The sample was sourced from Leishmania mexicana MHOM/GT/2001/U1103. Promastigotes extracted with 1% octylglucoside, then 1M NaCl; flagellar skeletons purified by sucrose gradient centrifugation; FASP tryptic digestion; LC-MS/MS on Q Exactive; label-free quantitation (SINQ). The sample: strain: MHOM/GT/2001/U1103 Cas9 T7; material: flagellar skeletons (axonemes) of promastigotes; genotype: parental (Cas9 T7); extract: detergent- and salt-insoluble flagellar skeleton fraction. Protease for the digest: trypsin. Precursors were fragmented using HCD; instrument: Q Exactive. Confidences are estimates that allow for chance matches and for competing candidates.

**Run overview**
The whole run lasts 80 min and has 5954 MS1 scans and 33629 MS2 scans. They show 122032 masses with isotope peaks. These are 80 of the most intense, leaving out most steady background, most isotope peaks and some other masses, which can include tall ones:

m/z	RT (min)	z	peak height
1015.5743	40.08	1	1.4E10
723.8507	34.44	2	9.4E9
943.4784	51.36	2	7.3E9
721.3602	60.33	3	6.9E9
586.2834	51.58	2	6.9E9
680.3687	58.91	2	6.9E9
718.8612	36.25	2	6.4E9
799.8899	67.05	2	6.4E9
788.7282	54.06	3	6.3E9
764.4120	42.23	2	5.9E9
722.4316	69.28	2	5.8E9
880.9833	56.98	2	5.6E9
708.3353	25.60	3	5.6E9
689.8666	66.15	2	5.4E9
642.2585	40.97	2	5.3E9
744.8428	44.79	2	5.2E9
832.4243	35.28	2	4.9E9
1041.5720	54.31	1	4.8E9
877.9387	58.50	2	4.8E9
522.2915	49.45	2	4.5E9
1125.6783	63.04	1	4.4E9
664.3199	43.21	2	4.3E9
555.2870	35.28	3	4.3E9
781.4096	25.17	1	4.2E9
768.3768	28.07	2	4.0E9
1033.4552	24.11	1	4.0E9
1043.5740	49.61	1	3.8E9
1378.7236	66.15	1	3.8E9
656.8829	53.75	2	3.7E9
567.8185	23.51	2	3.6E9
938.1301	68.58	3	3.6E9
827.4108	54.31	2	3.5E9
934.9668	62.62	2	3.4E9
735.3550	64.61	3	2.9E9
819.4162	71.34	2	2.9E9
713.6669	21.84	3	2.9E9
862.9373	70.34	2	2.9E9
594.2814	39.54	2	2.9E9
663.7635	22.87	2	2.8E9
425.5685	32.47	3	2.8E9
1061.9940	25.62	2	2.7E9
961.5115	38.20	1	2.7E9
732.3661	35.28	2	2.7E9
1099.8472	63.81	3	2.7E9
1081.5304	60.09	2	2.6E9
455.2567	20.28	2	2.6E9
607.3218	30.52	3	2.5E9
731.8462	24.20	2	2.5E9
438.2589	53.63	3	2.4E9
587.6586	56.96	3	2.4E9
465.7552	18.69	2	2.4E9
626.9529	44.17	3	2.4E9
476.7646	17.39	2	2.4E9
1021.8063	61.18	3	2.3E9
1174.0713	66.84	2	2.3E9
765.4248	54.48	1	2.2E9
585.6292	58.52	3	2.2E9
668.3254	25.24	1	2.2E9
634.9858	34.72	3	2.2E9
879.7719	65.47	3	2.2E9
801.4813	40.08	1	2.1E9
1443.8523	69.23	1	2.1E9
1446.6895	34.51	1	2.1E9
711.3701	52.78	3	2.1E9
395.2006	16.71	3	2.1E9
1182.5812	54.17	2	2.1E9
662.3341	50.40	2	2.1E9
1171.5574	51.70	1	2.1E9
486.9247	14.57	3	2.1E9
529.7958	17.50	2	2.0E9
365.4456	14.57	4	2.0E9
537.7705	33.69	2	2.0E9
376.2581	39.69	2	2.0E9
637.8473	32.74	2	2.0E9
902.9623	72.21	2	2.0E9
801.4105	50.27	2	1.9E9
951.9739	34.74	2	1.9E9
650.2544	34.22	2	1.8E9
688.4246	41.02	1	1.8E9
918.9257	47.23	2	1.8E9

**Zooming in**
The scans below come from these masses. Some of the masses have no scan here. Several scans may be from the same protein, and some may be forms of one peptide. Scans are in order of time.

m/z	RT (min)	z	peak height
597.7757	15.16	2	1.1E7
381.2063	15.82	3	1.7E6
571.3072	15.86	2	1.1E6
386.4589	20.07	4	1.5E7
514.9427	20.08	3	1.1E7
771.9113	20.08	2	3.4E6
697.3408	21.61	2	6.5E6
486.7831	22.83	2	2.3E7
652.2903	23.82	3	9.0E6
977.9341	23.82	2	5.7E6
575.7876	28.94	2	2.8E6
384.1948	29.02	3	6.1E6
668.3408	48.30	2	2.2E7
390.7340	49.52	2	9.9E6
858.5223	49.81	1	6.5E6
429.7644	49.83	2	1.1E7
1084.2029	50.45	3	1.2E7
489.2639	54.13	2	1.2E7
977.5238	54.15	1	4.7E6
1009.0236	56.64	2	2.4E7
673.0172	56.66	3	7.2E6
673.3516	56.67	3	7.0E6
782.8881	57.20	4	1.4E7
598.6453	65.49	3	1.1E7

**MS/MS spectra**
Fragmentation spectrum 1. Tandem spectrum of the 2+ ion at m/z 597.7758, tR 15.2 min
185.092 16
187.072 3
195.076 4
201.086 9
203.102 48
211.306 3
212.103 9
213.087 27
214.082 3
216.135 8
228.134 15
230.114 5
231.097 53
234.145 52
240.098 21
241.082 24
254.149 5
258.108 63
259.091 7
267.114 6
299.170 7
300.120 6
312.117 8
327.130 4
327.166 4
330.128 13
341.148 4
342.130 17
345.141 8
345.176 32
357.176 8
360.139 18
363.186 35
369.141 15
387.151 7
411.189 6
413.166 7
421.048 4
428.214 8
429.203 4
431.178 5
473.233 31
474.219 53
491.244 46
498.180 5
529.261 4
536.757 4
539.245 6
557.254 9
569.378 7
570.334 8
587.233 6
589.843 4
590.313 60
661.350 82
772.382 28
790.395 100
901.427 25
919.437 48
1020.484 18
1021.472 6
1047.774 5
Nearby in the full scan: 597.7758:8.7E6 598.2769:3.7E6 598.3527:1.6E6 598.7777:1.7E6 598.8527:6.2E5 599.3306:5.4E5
Peak labels: 234.15: y2 | 363.19: y3 | 491.24: y4 | 590.31: y5 | 661.35: y6 | 790.40: y7 | 919.44: y8 | 1020.48: y9 | 216.14: y2-H2O | 345.18: y3-H2O | 473.23: y4-H2O | 474.22: y4-NH3 | 772.38: y7-H2O | 901.43: y8-H2O | 258.11: b3-H2O | 387.15: b4-H2O | 587.23: b6-H2O | 201.09: EA internal | 203.10: TE-CO internal | 213.09: TE-H2O internal | 228.13: VQ internal | 231.10: TE internal | 241.08: EE-H2O internal | 259.09: EE internal | 299.17: AVQ internal | 312.12: EEA-H2O internal | 327.13: QES-H2O internal | 330.13: EEA internal | 342.13: TEE-H2O internal | 345.14: QES internal | 357.18: VQE internal | 360.14: TEE internal | 428.21: EAVQ internal | 431.18: TEEA internal
Candidates:
#1 SSTEEAVQESK, 99%
Source protein: Cilia- and flagella-associated protein 58 central coiled coil domain-containing protein (LMXM_36_5020, E9ATT6)

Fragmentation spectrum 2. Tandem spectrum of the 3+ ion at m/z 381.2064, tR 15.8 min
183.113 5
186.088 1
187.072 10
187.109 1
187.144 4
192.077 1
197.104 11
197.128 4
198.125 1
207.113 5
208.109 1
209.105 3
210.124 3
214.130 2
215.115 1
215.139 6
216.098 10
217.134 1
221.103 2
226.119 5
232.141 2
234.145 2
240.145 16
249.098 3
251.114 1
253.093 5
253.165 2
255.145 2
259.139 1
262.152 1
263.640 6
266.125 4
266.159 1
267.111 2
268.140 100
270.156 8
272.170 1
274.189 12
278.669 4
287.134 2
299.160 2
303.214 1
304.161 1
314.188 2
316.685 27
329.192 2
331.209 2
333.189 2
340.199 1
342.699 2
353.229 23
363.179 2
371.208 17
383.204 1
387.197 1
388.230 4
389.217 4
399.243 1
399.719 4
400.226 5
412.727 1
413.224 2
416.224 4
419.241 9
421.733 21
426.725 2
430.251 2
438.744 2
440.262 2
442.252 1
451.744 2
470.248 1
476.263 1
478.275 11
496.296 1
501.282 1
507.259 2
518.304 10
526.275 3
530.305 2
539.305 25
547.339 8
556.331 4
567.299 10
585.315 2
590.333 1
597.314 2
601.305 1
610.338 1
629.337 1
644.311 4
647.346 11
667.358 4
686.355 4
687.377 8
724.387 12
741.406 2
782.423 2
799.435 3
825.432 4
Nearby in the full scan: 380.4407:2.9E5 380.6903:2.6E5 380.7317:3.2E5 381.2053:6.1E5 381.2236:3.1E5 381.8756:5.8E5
Peak labels: 556.33: y4 | 278.67: y4++ | 314.19: y5++ | 342.70: y6++ | 741.41: y7 | 371.21: y7++ | 421.73: y8++ | 478.28: y9++ | 187.07: b2 | 442.25: y3-NH3 | 539.31: y4-NH3 | 270.16: y4-NH3++ | 610.34: y5-NH3 | 667.36: y6-NH3 | 724.39: y7-NH3 | 825.43: y8-NH3 | 412.73: y8-H2O++ | 413.22: y8-NH3++ | 186.09: GGA internal | 216.10: TGG internal | 226.12: GAP internal | 287.13: TGGA internal
Candidates:
#1 GELTGGAPQRR, 99%
Source protein: Uncharacterized protein (LMXM_29_0820, E9B0L1)

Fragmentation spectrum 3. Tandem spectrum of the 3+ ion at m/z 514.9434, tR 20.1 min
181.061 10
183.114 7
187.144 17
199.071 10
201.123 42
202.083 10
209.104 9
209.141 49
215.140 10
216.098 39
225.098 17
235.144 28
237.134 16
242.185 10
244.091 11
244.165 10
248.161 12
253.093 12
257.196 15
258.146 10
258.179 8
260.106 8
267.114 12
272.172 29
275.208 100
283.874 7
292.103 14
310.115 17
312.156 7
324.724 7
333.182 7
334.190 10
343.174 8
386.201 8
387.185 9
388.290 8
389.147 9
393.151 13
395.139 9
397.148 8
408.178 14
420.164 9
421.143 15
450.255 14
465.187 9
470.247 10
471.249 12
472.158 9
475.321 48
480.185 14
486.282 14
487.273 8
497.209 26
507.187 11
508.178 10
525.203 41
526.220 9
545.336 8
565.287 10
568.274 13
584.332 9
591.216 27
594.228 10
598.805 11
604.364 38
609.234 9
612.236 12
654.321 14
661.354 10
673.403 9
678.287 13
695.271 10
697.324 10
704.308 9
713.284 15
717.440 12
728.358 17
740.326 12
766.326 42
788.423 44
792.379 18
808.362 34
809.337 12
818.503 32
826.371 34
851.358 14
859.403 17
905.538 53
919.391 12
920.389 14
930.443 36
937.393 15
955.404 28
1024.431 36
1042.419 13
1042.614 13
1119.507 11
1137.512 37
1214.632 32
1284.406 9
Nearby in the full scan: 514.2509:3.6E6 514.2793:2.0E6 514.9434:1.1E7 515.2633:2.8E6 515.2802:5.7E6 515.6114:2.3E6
Peak labels: 275.21: y2 | 388.29: y3 | 475.32: y4 | 604.36: y5 | 717.44: y6 | 818.50: y7 | 905.54: y8 | 1214.63: y11 | 201.12: b2 | 386.20: b4 | 826.37: b8 | 257.20: y2-H2O | 258.18: y2-NH3 | 183.11: b2-H2O | 312.16: b3-NH3 | 808.36: b8-H2O | 809.34: b8-NH3 | 1137.51: b11-H2O | 310.12: GDH internal | 397.15: GDHS internal
Candidates:
#1 LSQGDHSTIESLKK, 99%
Source protein: Cilia- and flagella-associated protein 58 central coiled coil domain-containing protein (LMXM_36_5020, E9ATT6)

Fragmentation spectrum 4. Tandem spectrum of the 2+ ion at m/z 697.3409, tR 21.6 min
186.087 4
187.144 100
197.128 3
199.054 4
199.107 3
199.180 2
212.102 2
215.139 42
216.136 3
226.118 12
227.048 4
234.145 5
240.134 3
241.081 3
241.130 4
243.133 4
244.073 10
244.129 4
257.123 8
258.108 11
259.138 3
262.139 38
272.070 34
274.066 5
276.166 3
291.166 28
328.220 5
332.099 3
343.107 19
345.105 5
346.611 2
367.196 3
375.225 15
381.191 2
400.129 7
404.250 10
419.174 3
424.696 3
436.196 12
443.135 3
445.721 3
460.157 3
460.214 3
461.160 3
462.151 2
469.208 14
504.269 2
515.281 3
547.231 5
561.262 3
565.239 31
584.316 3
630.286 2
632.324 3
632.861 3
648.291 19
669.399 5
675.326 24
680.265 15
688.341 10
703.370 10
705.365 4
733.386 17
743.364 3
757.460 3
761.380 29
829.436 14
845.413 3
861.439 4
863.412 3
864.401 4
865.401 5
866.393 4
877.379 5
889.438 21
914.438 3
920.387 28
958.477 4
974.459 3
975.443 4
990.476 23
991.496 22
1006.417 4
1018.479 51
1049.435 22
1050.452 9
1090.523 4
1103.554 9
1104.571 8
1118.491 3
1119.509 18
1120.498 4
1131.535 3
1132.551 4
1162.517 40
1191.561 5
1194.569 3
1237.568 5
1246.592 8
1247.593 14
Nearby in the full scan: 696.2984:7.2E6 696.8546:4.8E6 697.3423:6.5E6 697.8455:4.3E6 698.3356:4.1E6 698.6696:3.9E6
Peak labels: 276.17: y2 | 436.20: y3 | 565.24: y4 | 680.27: y5 | 469.21: y7++ | 215.14: b2 | 328.22: b3 | 829.44: b7 | 958.48: b8 | 259.14: y2-NH3 | 419.17: y3-NH3 | 547.23: y4-H2O | 920.39: y7-NH3 | 460.21: y7-H2O++ | 1049.44: y8-NH3 | 1162.52: y9-NH3 | 197.13: b2-H2O | 187.14: a2 | 688.34: parent-H2O++
Candidates:
#1 TILETRDEC(+57.02)TR, 99%
Source protein: Cilia- and flagella-associated protein 58 central coiled coil domain-containing protein (LMXM_36_5020, E9ATT6)

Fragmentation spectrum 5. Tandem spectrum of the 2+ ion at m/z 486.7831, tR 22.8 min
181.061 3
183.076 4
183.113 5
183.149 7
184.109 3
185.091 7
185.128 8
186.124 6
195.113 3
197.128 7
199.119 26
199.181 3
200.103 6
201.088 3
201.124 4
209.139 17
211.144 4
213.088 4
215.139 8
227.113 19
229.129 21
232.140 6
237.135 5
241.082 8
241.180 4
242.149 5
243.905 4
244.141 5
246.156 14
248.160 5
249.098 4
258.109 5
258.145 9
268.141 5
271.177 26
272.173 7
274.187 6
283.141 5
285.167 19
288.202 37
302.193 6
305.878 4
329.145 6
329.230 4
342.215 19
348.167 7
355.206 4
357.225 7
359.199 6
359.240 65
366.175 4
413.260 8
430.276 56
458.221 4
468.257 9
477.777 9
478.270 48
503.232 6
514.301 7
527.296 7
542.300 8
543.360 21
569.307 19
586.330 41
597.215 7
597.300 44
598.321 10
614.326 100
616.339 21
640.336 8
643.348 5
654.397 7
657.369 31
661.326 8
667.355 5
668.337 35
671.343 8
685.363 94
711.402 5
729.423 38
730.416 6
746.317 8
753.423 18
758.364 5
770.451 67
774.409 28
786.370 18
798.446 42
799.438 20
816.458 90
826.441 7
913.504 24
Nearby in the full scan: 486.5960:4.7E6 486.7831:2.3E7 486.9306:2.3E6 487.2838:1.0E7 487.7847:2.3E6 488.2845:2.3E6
Peak labels: 288.20: y2 | 359.24: y3 | 616.34: y5 | 729.42: y6 | 816.46: y7 | 244.14: b2 | 357.23: b3 | 614.33: b5 | 685.36: b6 | 798.45: b7 | 271.18: y2-NH3 | 342.22: y3-NH3 | 799.44: y7-NH3 | 227.11: b2-NH3 | 468.26: b4-NH3 | 597.30: b5-NH3 | 667.36: b6-H2O | 668.34: b6-NH3 | 329.23: a3 | 586.33: a5 | 657.37: a6 | 770.45: a7 | 477.78: parent-H2O++ | 478.27: parent-NH3++ | 183.08: EA-H2O internal | 183.11: SL-H2O internal | 185.13: AL internal | 201.09: EA internal | 201.12: SL internal | 242.15: LQ internal | 258.11: QE internal | 329.15: QEA internal
Candidates:
#1 RSLQEALR, 99%
Source protein: Cilia- and flagella-associated protein 58 central coiled coil domain-containing protein (LMXM_36_5020, E9ATT6)

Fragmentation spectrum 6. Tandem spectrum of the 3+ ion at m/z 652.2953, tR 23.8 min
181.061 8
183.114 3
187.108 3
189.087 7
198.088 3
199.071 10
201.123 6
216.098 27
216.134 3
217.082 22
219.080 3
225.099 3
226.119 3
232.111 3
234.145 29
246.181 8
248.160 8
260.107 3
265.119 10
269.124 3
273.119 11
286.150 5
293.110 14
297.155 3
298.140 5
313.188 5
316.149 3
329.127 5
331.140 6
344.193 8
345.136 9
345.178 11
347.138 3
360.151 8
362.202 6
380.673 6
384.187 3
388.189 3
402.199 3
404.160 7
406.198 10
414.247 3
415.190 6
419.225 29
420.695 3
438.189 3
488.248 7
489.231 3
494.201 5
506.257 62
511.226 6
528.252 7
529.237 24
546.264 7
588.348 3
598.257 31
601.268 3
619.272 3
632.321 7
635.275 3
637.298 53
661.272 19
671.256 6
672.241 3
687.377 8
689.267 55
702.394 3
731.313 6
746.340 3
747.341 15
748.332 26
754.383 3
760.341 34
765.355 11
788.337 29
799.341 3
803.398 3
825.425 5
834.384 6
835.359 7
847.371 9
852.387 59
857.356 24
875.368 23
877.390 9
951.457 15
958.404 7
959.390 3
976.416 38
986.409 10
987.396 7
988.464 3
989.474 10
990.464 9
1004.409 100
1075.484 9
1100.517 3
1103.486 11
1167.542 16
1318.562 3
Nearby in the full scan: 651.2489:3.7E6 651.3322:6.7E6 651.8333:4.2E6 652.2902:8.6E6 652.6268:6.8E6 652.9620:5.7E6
Peak labels: 234.15: y2 | 362.20: y3 | 419.23: y4 | 506.26: y5 | 637.30: y6 | 765.36: y7 | 852.39: y8 | 951.46: y9 | 1167.54: y11 | 835.36: y15++ | 286.15: b2 | 415.19: b3 | 529.24: b4 | 265.12: b4++ | 689.27: b5 | 345.14: b5++ | 788.34: b6 | 875.37: b7 | 438.19: b7++ | 1004.41: b8 | 1103.49: b9 | 1318.56: b11 | 216.13: y2-H2O | 344.19: y3-H2O | 345.18: y3-NH3 | 402.20: y4-NH3 | 488.25: y5-H2O | 489.23: y5-NH3 | 747.34: y7-H2O | 748.33: y7-NH3 | 834.38: y8-H2O | 269.12: b2-NH3 | 511.23: b4-H2O | 671.26: b5-H2O | 672.24: b5-NH3 | 857.36: b7-H2O | 986.41: b8-H2O | 494.20: b8-NH3++ | 661.27: a5 | 760.34: a6 | 847.37: a7 | 976.42: a8 | 1075.48: a9 | 187.11: VS internal | 189.09: SE-CO internal | 198.09: SQ-H2O internal | 199.07: SE-H2O internal | 216.10: SQ internal | 217.08: SE internal | 219.08: MS internal | 232.11: C(+57.02)V-CO internal | 260.11: C(+57.02)V internal | 273.12: SGQ internal | 298.14: VSE-H2O internal | 316.15: VSE internal | 329.13: C(+57.02)VS-H2O internal | 347.14: C(+57.02)VS internal | 360.15: SGQS internal | 404.16: QMSG internal
Candidates:
#1 ERENC(+57.02)VSEVSQMSGQSK, 99%
Source protein: Cilia- and flagella-associated protein 58 central coiled coil domain-containing protein (LMXM_36_5020, E9ATT6)

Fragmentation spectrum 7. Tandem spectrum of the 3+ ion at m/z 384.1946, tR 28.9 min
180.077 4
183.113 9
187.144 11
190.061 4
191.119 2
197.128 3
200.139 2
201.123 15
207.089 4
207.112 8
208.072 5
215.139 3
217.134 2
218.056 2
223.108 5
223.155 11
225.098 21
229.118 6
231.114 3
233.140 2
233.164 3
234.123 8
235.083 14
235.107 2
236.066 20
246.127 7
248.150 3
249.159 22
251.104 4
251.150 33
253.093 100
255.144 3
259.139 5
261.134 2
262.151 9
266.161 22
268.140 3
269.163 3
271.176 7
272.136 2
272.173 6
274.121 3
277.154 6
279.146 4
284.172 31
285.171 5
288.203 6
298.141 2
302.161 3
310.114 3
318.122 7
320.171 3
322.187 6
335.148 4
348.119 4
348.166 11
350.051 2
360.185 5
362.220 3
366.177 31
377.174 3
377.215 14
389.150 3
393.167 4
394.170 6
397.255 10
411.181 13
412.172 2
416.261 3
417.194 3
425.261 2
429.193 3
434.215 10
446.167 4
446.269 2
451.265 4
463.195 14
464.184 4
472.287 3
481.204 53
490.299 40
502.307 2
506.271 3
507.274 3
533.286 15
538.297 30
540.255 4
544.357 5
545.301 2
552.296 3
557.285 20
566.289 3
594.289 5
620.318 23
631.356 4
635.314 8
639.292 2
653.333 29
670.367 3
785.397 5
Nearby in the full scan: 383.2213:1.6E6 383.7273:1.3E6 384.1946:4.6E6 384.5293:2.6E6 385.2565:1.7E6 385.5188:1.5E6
Peak labels: 284.17: y2 | 397.26: y3 | 557.29: y4 | 279.15: y4++ | 670.37: y5 | 785.40: y6 | 253.09: b2 | 366.18: b3 | 481.20: b4 | 594.29: b5 | 266.16: y2-H2O | 540.26: y4-NH3 | 235.08: b2-H2O | 348.17: b3-H2O | 463.20: b4-H2O | 225.10: a2 | 389.15: DIC(+57.02) internal | 411.18: C(+57.02)LH internal
Candidates:
#1 DHIDIC(+57.02)LHK, 99%
Source protein: Isomerase (LMXM_34_5330, E9B759)

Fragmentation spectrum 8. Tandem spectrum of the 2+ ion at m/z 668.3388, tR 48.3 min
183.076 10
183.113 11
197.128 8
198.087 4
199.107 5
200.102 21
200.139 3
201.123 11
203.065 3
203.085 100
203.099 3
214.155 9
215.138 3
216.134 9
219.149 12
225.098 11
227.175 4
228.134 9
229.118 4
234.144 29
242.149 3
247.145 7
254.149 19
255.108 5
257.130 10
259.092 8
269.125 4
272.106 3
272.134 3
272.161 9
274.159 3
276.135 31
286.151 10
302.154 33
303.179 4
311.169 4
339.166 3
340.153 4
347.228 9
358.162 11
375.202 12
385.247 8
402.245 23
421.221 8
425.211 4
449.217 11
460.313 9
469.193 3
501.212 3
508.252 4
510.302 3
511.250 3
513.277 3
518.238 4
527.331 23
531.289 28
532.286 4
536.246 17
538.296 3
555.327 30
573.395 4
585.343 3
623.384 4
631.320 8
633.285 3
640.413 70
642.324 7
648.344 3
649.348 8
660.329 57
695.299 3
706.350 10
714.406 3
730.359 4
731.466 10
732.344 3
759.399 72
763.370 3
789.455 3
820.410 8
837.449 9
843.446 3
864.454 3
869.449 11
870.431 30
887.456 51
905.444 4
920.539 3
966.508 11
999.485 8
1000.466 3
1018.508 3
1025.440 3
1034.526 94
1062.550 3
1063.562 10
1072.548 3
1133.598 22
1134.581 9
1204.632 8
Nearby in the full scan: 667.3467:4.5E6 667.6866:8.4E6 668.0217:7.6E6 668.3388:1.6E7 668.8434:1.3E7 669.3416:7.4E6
Peak labels: 303.18: y2 | 402.25: y3 | 531.29: y4 | 660.33: y5 | 759.40: y6 | 887.46: y7 | 1034.53: y8 | 1133.60: y9 | 1204.63: y10 | 203.09: b2 | 302.15: b3 | 449.22: b4 | 286.15: y2-NH3 | 513.28: y4-H2O | 642.32: y5-H2O | 869.45: y7-H2O | 870.43: y7-NH3 | 274.16: a3 | 200.14: QV-CO internal | 201.12: VE-CO internal | 219.15: VF-CO internal | 228.13: QV internal | 229.12: VE internal | 247.15: VF internal | 259.09: EE internal | 276.14: FQ internal | 358.16: VEE internal | 375.20: VFQ internal
Candidates:
#1 MAVFQVEEVQR, 99%
Source protein: Cilia- and flagella-associated protein 58 central coiled coil domain-containing protein (LMXM_36_5020, E9ATT6)

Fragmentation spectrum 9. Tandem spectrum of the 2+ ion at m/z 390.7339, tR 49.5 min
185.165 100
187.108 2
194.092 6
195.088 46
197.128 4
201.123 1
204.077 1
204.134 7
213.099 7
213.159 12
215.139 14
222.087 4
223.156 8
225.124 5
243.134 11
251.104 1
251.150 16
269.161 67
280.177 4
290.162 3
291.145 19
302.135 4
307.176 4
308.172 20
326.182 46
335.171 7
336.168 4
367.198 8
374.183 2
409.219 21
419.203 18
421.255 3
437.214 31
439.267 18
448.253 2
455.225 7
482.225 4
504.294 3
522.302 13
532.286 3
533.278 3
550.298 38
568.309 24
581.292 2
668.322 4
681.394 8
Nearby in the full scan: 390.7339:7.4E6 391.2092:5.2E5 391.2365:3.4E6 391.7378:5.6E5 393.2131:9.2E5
Peak labels: 269.16: y2 | 326.18: y3 | 439.27: y4 | 568.31: y5 | 681.39: y6 | 213.16: b2 | 251.15: y2-H2O | 308.17: y3-H2O | 421.26: y4-H2O | 550.30: y5-H2O | 185.17: a2 | 195.09: GH internal | 215.14: IE-CO internal | 225.12: IE-H2O internal | 243.13: IE internal | 437.21: ELGH internal
Candidates:
#1 VIELGHL, 99%
Source protein: Isomerase (LMXM_34_5330, E9B759)

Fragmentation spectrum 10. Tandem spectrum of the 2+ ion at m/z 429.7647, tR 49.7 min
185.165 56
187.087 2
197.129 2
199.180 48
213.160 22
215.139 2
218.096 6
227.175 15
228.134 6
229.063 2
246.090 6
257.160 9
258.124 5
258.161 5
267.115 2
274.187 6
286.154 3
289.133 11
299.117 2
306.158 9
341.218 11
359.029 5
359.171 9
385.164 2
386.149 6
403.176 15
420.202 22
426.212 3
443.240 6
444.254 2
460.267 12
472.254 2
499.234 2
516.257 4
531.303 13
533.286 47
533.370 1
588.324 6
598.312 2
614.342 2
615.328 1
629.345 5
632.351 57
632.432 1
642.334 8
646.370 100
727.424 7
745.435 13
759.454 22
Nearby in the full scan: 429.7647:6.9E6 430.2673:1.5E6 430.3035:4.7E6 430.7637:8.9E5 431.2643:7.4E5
Peak labels: 306.16: y2 | 420.20: y3 | 533.29: y4 | 646.37: y5 | 759.45: y6 | 213.16: b2 | 289.13: y2-NH3 | 403.18: y3-NH3 | 516.26: y4-NH3 | 629.35: y5-NH3 | 185.17: a2 | 218.10: NM-CO internal | 228.13: IN internal | 246.09: NM internal | 341.22: LIN internal
Candidates:
#1 VLLINMR, 90%
#2 LVLC(+57.02)VVR, 10%
More than one peptide fits the precursor and some of the fragments.
Source protein: asparaginase (LMXM_36_4430, E9ATM7)
Probable second peptide in the scan: LLTAWVR [z=2] - 227.18: b2 | 274.19: y2 | 460.27: y3 | 531.30: y4 | 632.35: y5 | 745.44: y6

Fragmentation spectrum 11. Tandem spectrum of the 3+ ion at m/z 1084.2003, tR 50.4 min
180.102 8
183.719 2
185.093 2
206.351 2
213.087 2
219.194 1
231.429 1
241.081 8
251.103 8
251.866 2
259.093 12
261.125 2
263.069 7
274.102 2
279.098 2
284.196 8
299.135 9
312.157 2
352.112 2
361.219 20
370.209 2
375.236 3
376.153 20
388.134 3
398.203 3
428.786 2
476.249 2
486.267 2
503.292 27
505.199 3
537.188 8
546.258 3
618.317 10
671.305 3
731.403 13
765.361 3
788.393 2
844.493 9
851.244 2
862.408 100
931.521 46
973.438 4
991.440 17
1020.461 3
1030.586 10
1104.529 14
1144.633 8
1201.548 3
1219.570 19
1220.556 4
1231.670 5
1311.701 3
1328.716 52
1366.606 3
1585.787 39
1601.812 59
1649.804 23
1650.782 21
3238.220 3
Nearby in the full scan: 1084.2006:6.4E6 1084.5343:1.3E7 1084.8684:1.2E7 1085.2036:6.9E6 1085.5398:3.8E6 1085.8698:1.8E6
Peak labels: no assignments
Candidates: no reliable match

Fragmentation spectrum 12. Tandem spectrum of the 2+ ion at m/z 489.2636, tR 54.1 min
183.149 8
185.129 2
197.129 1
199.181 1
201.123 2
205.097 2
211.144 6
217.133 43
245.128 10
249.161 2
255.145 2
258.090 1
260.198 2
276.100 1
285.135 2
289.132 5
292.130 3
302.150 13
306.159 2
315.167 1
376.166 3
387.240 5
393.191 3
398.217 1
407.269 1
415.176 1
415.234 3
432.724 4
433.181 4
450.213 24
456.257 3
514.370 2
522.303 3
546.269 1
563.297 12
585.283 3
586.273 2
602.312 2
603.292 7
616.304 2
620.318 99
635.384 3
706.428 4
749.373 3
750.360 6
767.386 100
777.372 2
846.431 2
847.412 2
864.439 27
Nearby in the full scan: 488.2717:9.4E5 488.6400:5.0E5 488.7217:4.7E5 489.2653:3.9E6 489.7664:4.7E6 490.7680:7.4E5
Peak labels: 306.16: y2 | 393.19: y3 | 450.21: y4 | 563.30: y5 | 620.32: y6 | 767.39: y7 | 864.44: y8 | 432.72: y8++ | 211.14: b2 | 415.23: b4 | 289.13: y2-NH3 | 376.17: y3-NH3 | 433.18: y4-NH3 | 546.27: y5-NH3 | 602.31: y6-H2O | 603.29: y6-NH3 | 302.15: y6-NH3++ | 749.37: y7-H2O | 750.36: y7-NH3 | 846.43: y8-H2O | 847.41: y8-NH3 | 183.15: a2 | 387.24: a4 | 205.10: FG internal | 217.13: PF-CO internal | 245.13: PF internal | 258.09: GSM-H2O internal | 276.10: GSM internal | 315.17: GLGS internal
Candidates:
#1 IPFGLGSMR, 99%
Source protein: Isomerase (LMXM_34_5330, E9B759)

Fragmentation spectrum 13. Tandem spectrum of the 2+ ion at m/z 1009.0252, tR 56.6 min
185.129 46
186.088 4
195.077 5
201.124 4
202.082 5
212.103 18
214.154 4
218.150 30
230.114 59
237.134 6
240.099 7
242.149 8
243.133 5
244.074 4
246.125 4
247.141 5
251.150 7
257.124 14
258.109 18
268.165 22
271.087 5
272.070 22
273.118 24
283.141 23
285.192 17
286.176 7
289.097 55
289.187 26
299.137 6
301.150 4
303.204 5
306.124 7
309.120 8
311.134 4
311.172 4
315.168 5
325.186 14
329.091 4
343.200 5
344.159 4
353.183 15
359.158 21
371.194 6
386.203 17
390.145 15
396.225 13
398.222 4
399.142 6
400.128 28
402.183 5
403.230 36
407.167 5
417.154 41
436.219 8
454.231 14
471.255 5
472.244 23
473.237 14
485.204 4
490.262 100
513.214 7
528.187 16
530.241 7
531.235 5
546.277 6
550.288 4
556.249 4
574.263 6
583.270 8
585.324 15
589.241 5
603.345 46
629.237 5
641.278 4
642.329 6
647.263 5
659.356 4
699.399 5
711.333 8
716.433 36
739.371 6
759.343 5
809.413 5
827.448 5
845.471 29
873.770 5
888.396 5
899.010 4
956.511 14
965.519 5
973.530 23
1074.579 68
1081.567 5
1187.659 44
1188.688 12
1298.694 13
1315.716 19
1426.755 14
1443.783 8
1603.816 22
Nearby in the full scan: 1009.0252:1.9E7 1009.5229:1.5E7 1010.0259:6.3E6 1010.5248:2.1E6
Peak labels: 218.15: y2 | 289.19: y3 | 403.23: y4 | 490.26: y5 | 603.35: y6 | 716.43: y7 | 845.47: y8 | 973.53: y9 | 1074.58: y10 | 1187.66: y11 | 1315.72: y12 | 1443.78: y13 | 1603.82: y14 | 185.13: b2 | 286.18: b3 | 574.26: b5 | 201.12: y2-NH3 | 386.20: y4-NH3 | 473.24: y5-NH3 | 699.40: y7-NH3 | 956.51: y9-NH3 | 1298.69: y12-NH3 | 1426.76: y13-NH3 | 268.17: b3-H2O | 396.23: b4-H2O | 556.25: b5-H2O | 186.09: NA internal | 202.08: SN internal | 212.10: TQ-H2O internal | 214.15: QL-CO internal | 230.11: TQ internal | 240.10: QE-H2O internal | 242.15: QL internal | 243.13: EL internal | 257.12: QQ internal | 258.11: QE internal | 273.12: SNA internal | 283.14: ATQ-H2O internal | 289.10: QC(+57.02) internal | 301.15: ATQ internal | 315.17: LSN internal | 325.19: QLT-H2O internal | 343.20: QLT internal | 353.18: QEL-H2O internal | 359.16: TQE internal | 371.19: QEL internal | 390.15: TQC(+57.02) internal | 417.15: QC(+57.02)Q internal | 471.26: QQLT internal | 472.24: LTQE internal | 530.24: C(+57.02)QQL internal
Candidates:
#1 IATQC(+57.02)QQLTQELLSNAAK, 99%
Source protein: Cilia- and flagella-associated protein 58 central coiled coil domain-containing protein (LMXM_36_5020, E9ATT6)

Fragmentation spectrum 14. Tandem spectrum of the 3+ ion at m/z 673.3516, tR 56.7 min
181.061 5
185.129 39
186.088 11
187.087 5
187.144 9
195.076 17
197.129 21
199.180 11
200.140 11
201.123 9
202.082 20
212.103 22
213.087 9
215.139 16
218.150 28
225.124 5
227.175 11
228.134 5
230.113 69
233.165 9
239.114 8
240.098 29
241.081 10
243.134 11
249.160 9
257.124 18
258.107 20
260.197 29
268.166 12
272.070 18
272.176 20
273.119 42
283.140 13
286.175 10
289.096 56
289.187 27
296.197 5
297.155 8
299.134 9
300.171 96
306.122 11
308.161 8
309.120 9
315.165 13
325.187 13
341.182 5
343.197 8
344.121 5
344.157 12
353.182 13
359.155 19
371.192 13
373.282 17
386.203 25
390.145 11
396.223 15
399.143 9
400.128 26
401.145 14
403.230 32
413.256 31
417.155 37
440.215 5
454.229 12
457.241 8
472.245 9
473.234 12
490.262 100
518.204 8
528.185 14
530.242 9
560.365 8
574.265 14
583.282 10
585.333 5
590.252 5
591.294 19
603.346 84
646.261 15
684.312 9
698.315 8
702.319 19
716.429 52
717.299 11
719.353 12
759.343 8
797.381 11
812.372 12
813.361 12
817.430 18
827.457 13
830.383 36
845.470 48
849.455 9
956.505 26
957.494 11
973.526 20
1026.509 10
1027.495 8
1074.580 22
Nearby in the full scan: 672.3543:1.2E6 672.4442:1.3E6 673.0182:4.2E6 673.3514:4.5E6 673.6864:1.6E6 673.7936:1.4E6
Peak labels: 218.15: y2 | 289.19: y3 | 403.23: y4 | 490.26: y5 | 603.35: y6 | 716.43: y7 | 845.47: y8 | 973.53: y9 | 1074.58: y10 | 185.13: b2 | 286.18: b3 | 574.27: b5 | 702.32: b6 | 830.38: b7 | 200.14: y2-H2O | 201.12: y2-NH3 | 386.20: y4-NH3 | 473.23: y5-NH3 | 585.33: y6-H2O | 827.46: y8-H2O | 956.51: y9-NH3 | 268.17: b3-H2O | 396.22: b4-H2O | 684.31: b6-H2O | 812.37: b7-H2O | 813.36: b7-NH3 | 1026.51: b9-H2O | 1027.50: b9-NH3 | 257.12: NAA internal | 273.12: SNA internal | 297.16: LSN-H2O internal | 315.17: LSN internal | 325.19: QLT-H2O internal | 343.20: QLT internal | 344.16: SNAA internal | 353.18: QEL-H2O internal | 359.16: TQE internal | 371.19: QEL internal | 390.15: TQC(+57.02) internal | 417.16: QC(+57.02)Q internal | 518.20: TQC(+57.02)Q internal | 530.24: C(+57.02)QQL internal
Candidates:
#1 IATQC(+57.02)QQLTQELLSNAAK with an M+1 precursor, 99%
Source protein: Cilia- and flagella-associated protein 58 central coiled coil domain-containing protein (LMXM_36_5020, E9ATT6)

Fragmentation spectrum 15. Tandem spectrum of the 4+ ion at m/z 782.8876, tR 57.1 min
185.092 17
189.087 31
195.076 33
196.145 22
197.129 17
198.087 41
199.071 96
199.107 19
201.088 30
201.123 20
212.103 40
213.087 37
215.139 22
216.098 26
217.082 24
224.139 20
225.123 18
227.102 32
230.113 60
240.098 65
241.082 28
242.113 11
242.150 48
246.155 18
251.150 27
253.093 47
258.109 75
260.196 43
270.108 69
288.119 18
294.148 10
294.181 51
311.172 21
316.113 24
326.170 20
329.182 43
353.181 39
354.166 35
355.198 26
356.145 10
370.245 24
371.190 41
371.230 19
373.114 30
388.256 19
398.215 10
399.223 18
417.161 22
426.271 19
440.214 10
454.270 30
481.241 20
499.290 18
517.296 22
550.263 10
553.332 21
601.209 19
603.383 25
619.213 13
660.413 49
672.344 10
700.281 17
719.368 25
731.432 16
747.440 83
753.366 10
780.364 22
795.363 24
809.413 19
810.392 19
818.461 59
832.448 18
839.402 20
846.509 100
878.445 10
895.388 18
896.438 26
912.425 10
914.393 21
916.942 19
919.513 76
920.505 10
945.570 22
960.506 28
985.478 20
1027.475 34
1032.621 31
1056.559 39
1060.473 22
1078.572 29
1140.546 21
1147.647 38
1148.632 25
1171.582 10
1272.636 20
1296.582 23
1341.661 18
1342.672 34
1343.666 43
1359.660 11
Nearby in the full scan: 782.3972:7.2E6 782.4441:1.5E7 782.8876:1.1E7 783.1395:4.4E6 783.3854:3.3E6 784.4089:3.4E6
Peak labels: 260.20: y2 | 388.26: y3 | 517.30: y4 | 731.43: y6 | 818.46: y7 | 919.51: y8 | 1056.56: y9 | 1171.58: y10 | 1272.64: y11 | 1359.66: y12 | 916.94: y17++ | 985.48: y18++ | 810.39: y22+++ | 258.11: b2 | 371.19: b3 | 370.25: y3-H2O | 371.23: y3-NH3 | 499.29: y4-H2O | 1341.66: y12-H2O | 1342.67: y12-NH3 | 240.10: b2-H2O | 241.08: b2-NH3 | 353.18: b3-H2O | 354.17: b3-NH3 | 481.24: b4-H2O | 809.41: b7-H2O | 896.44: b8-H2O | 1027.48: b9-H2O | 230.11: a2 | 311.17: IQS-H2O internal | 329.18: IQS internal | 1343.67: y12-NH3 isotope
Candidates:
#1 QEIQSLQSMIHDGTSLSTDHTSTLEQLK with an M+1 precursor, 99%
Source protein: Cilia- and flagella-associated protein 58 central coiled coil domain-containing protein (LMXM_36_5020, E9ATT6)

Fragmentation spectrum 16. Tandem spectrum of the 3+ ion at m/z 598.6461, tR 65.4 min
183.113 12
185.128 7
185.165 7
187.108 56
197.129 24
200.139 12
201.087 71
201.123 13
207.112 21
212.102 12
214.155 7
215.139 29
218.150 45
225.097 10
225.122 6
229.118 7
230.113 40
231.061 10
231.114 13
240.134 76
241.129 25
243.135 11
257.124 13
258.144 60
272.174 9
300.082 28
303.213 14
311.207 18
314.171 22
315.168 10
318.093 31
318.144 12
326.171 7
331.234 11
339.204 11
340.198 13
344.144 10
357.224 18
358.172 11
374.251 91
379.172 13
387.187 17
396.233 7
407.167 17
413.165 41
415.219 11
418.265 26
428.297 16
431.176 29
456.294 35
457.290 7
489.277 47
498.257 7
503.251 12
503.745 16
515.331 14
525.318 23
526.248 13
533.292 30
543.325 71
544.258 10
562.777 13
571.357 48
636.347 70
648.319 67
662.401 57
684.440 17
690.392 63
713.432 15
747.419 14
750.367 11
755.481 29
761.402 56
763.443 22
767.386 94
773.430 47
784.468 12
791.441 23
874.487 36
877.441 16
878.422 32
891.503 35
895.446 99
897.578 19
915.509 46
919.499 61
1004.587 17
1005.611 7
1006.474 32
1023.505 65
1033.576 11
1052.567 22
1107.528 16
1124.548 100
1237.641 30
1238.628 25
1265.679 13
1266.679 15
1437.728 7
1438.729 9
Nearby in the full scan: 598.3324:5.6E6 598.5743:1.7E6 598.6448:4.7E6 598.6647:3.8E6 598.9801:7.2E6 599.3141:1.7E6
Peak labels: no assignments
Candidates: unknown

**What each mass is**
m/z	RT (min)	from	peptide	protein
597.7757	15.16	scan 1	SSTEEAVQESK	Cilia- and flagella-associated protein 58 central coiled coil domain-containing protein (E9ATT6)
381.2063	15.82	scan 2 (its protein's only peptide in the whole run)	GELTGGAPQRR	Uncharacterized protein (E9B0L1) (rests on one peptide)
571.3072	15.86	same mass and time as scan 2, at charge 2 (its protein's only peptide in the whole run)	GELTGGAPQRR	Uncharacterized protein (E9B0L1) (rests on one peptide)
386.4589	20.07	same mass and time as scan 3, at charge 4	LSQGDHSTIESLKK	Cilia- and flagella-associated protein 58 central coiled coil domain-containing protein (E9ATT6)
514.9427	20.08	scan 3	LSQGDHSTIESLKK	Cilia- and flagella-associated protein 58 central coiled coil domain-containing protein (E9ATT6)
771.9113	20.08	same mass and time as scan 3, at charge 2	LSQGDHSTIESLKK	Cilia- and flagella-associated protein 58 central coiled coil domain-containing protein (E9ATT6)
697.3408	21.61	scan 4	TILETRDEC(+57.02)TR	Cilia- and flagella-associated protein 58 central coiled coil domain-containing protein (E9ATT6)
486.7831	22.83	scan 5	RSLQEALR	Cilia- and flagella-associated protein 58 central coiled coil domain-containing protein (E9ATT6)
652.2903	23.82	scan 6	ERENC(+57.02)VSEVSQMSGQSK	Cilia- and flagella-associated protein 58 central coiled coil domain-containing protein (E9ATT6)
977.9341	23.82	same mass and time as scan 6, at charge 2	ERENC(+57.02)VSEVSQMSGQSK	Cilia- and flagella-associated protein 58 central coiled coil domain-containing protein (E9ATT6)
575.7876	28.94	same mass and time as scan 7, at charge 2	DHIDIC(+57.02)LHK	Isomerase (E9B759)
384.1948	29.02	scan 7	DHIDIC(+57.02)LHK	Isomerase (E9B759)
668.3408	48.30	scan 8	MAVFQVEEVQR	Cilia- and flagella-associated protein 58 central coiled coil domain-containing protein (E9ATT6)
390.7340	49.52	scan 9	VIELGHL	Isomerase (E9B759)
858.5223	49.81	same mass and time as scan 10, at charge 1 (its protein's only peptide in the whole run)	VLLINMR	asparaginase (E9ATM7) (rests on one peptide)
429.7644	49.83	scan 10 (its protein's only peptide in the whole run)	VLLINMR	asparaginase (E9ATM7) (rests on one peptide)
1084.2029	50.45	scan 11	unknown	-
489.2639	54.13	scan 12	IPFGLGSMR	Isomerase (E9B759)
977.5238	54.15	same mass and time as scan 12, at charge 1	IPFGLGSMR	Isomerase (E9B759)
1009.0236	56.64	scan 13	IATQC(+57.02)QQLTQELLSNAAK	Cilia- and flagella-associated protein 58 central coiled coil domain-containing protein (E9ATT6)
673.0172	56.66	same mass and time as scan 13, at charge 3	IATQC(+57.02)QQLTQELLSNAAK	Cilia- and flagella-associated protein 58 central coiled coil domain-containing protein (E9ATT6)
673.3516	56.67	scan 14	IATQC(+57.02)QQLTQELLSNAAK with an M+1 precursor	Cilia- and flagella-associated protein 58 central coiled coil domain-containing protein (E9ATT6)
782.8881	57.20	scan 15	QEIQSLQSMIHDGTSLSTDHTSTLEQLK with an M+1 precursor	Cilia- and flagella-associated protein 58 central coiled coil domain-containing protein (E9ATT6)
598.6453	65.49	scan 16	unknown	-

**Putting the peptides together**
- Scans 1, 3, 4, 5, 6, 8, 13, 14 and 15: 8 peptides of Cilia- and flagella-associated protein 58 central coiled coil domain-containing protein (LMXM_36_5020, E9ATT6). These scans cover residues 60-77, 84-97, 125-152, 188-198, 315-325, 373-380, 441-457 and 465-475 of its 845 residues.
- Scans 7, 9 and 12: 3 peptides of Isomerase (LMXM_34_5330, E9B759). These scans cover residues 20-28, 100-108 and 350-356 of its 356 residues.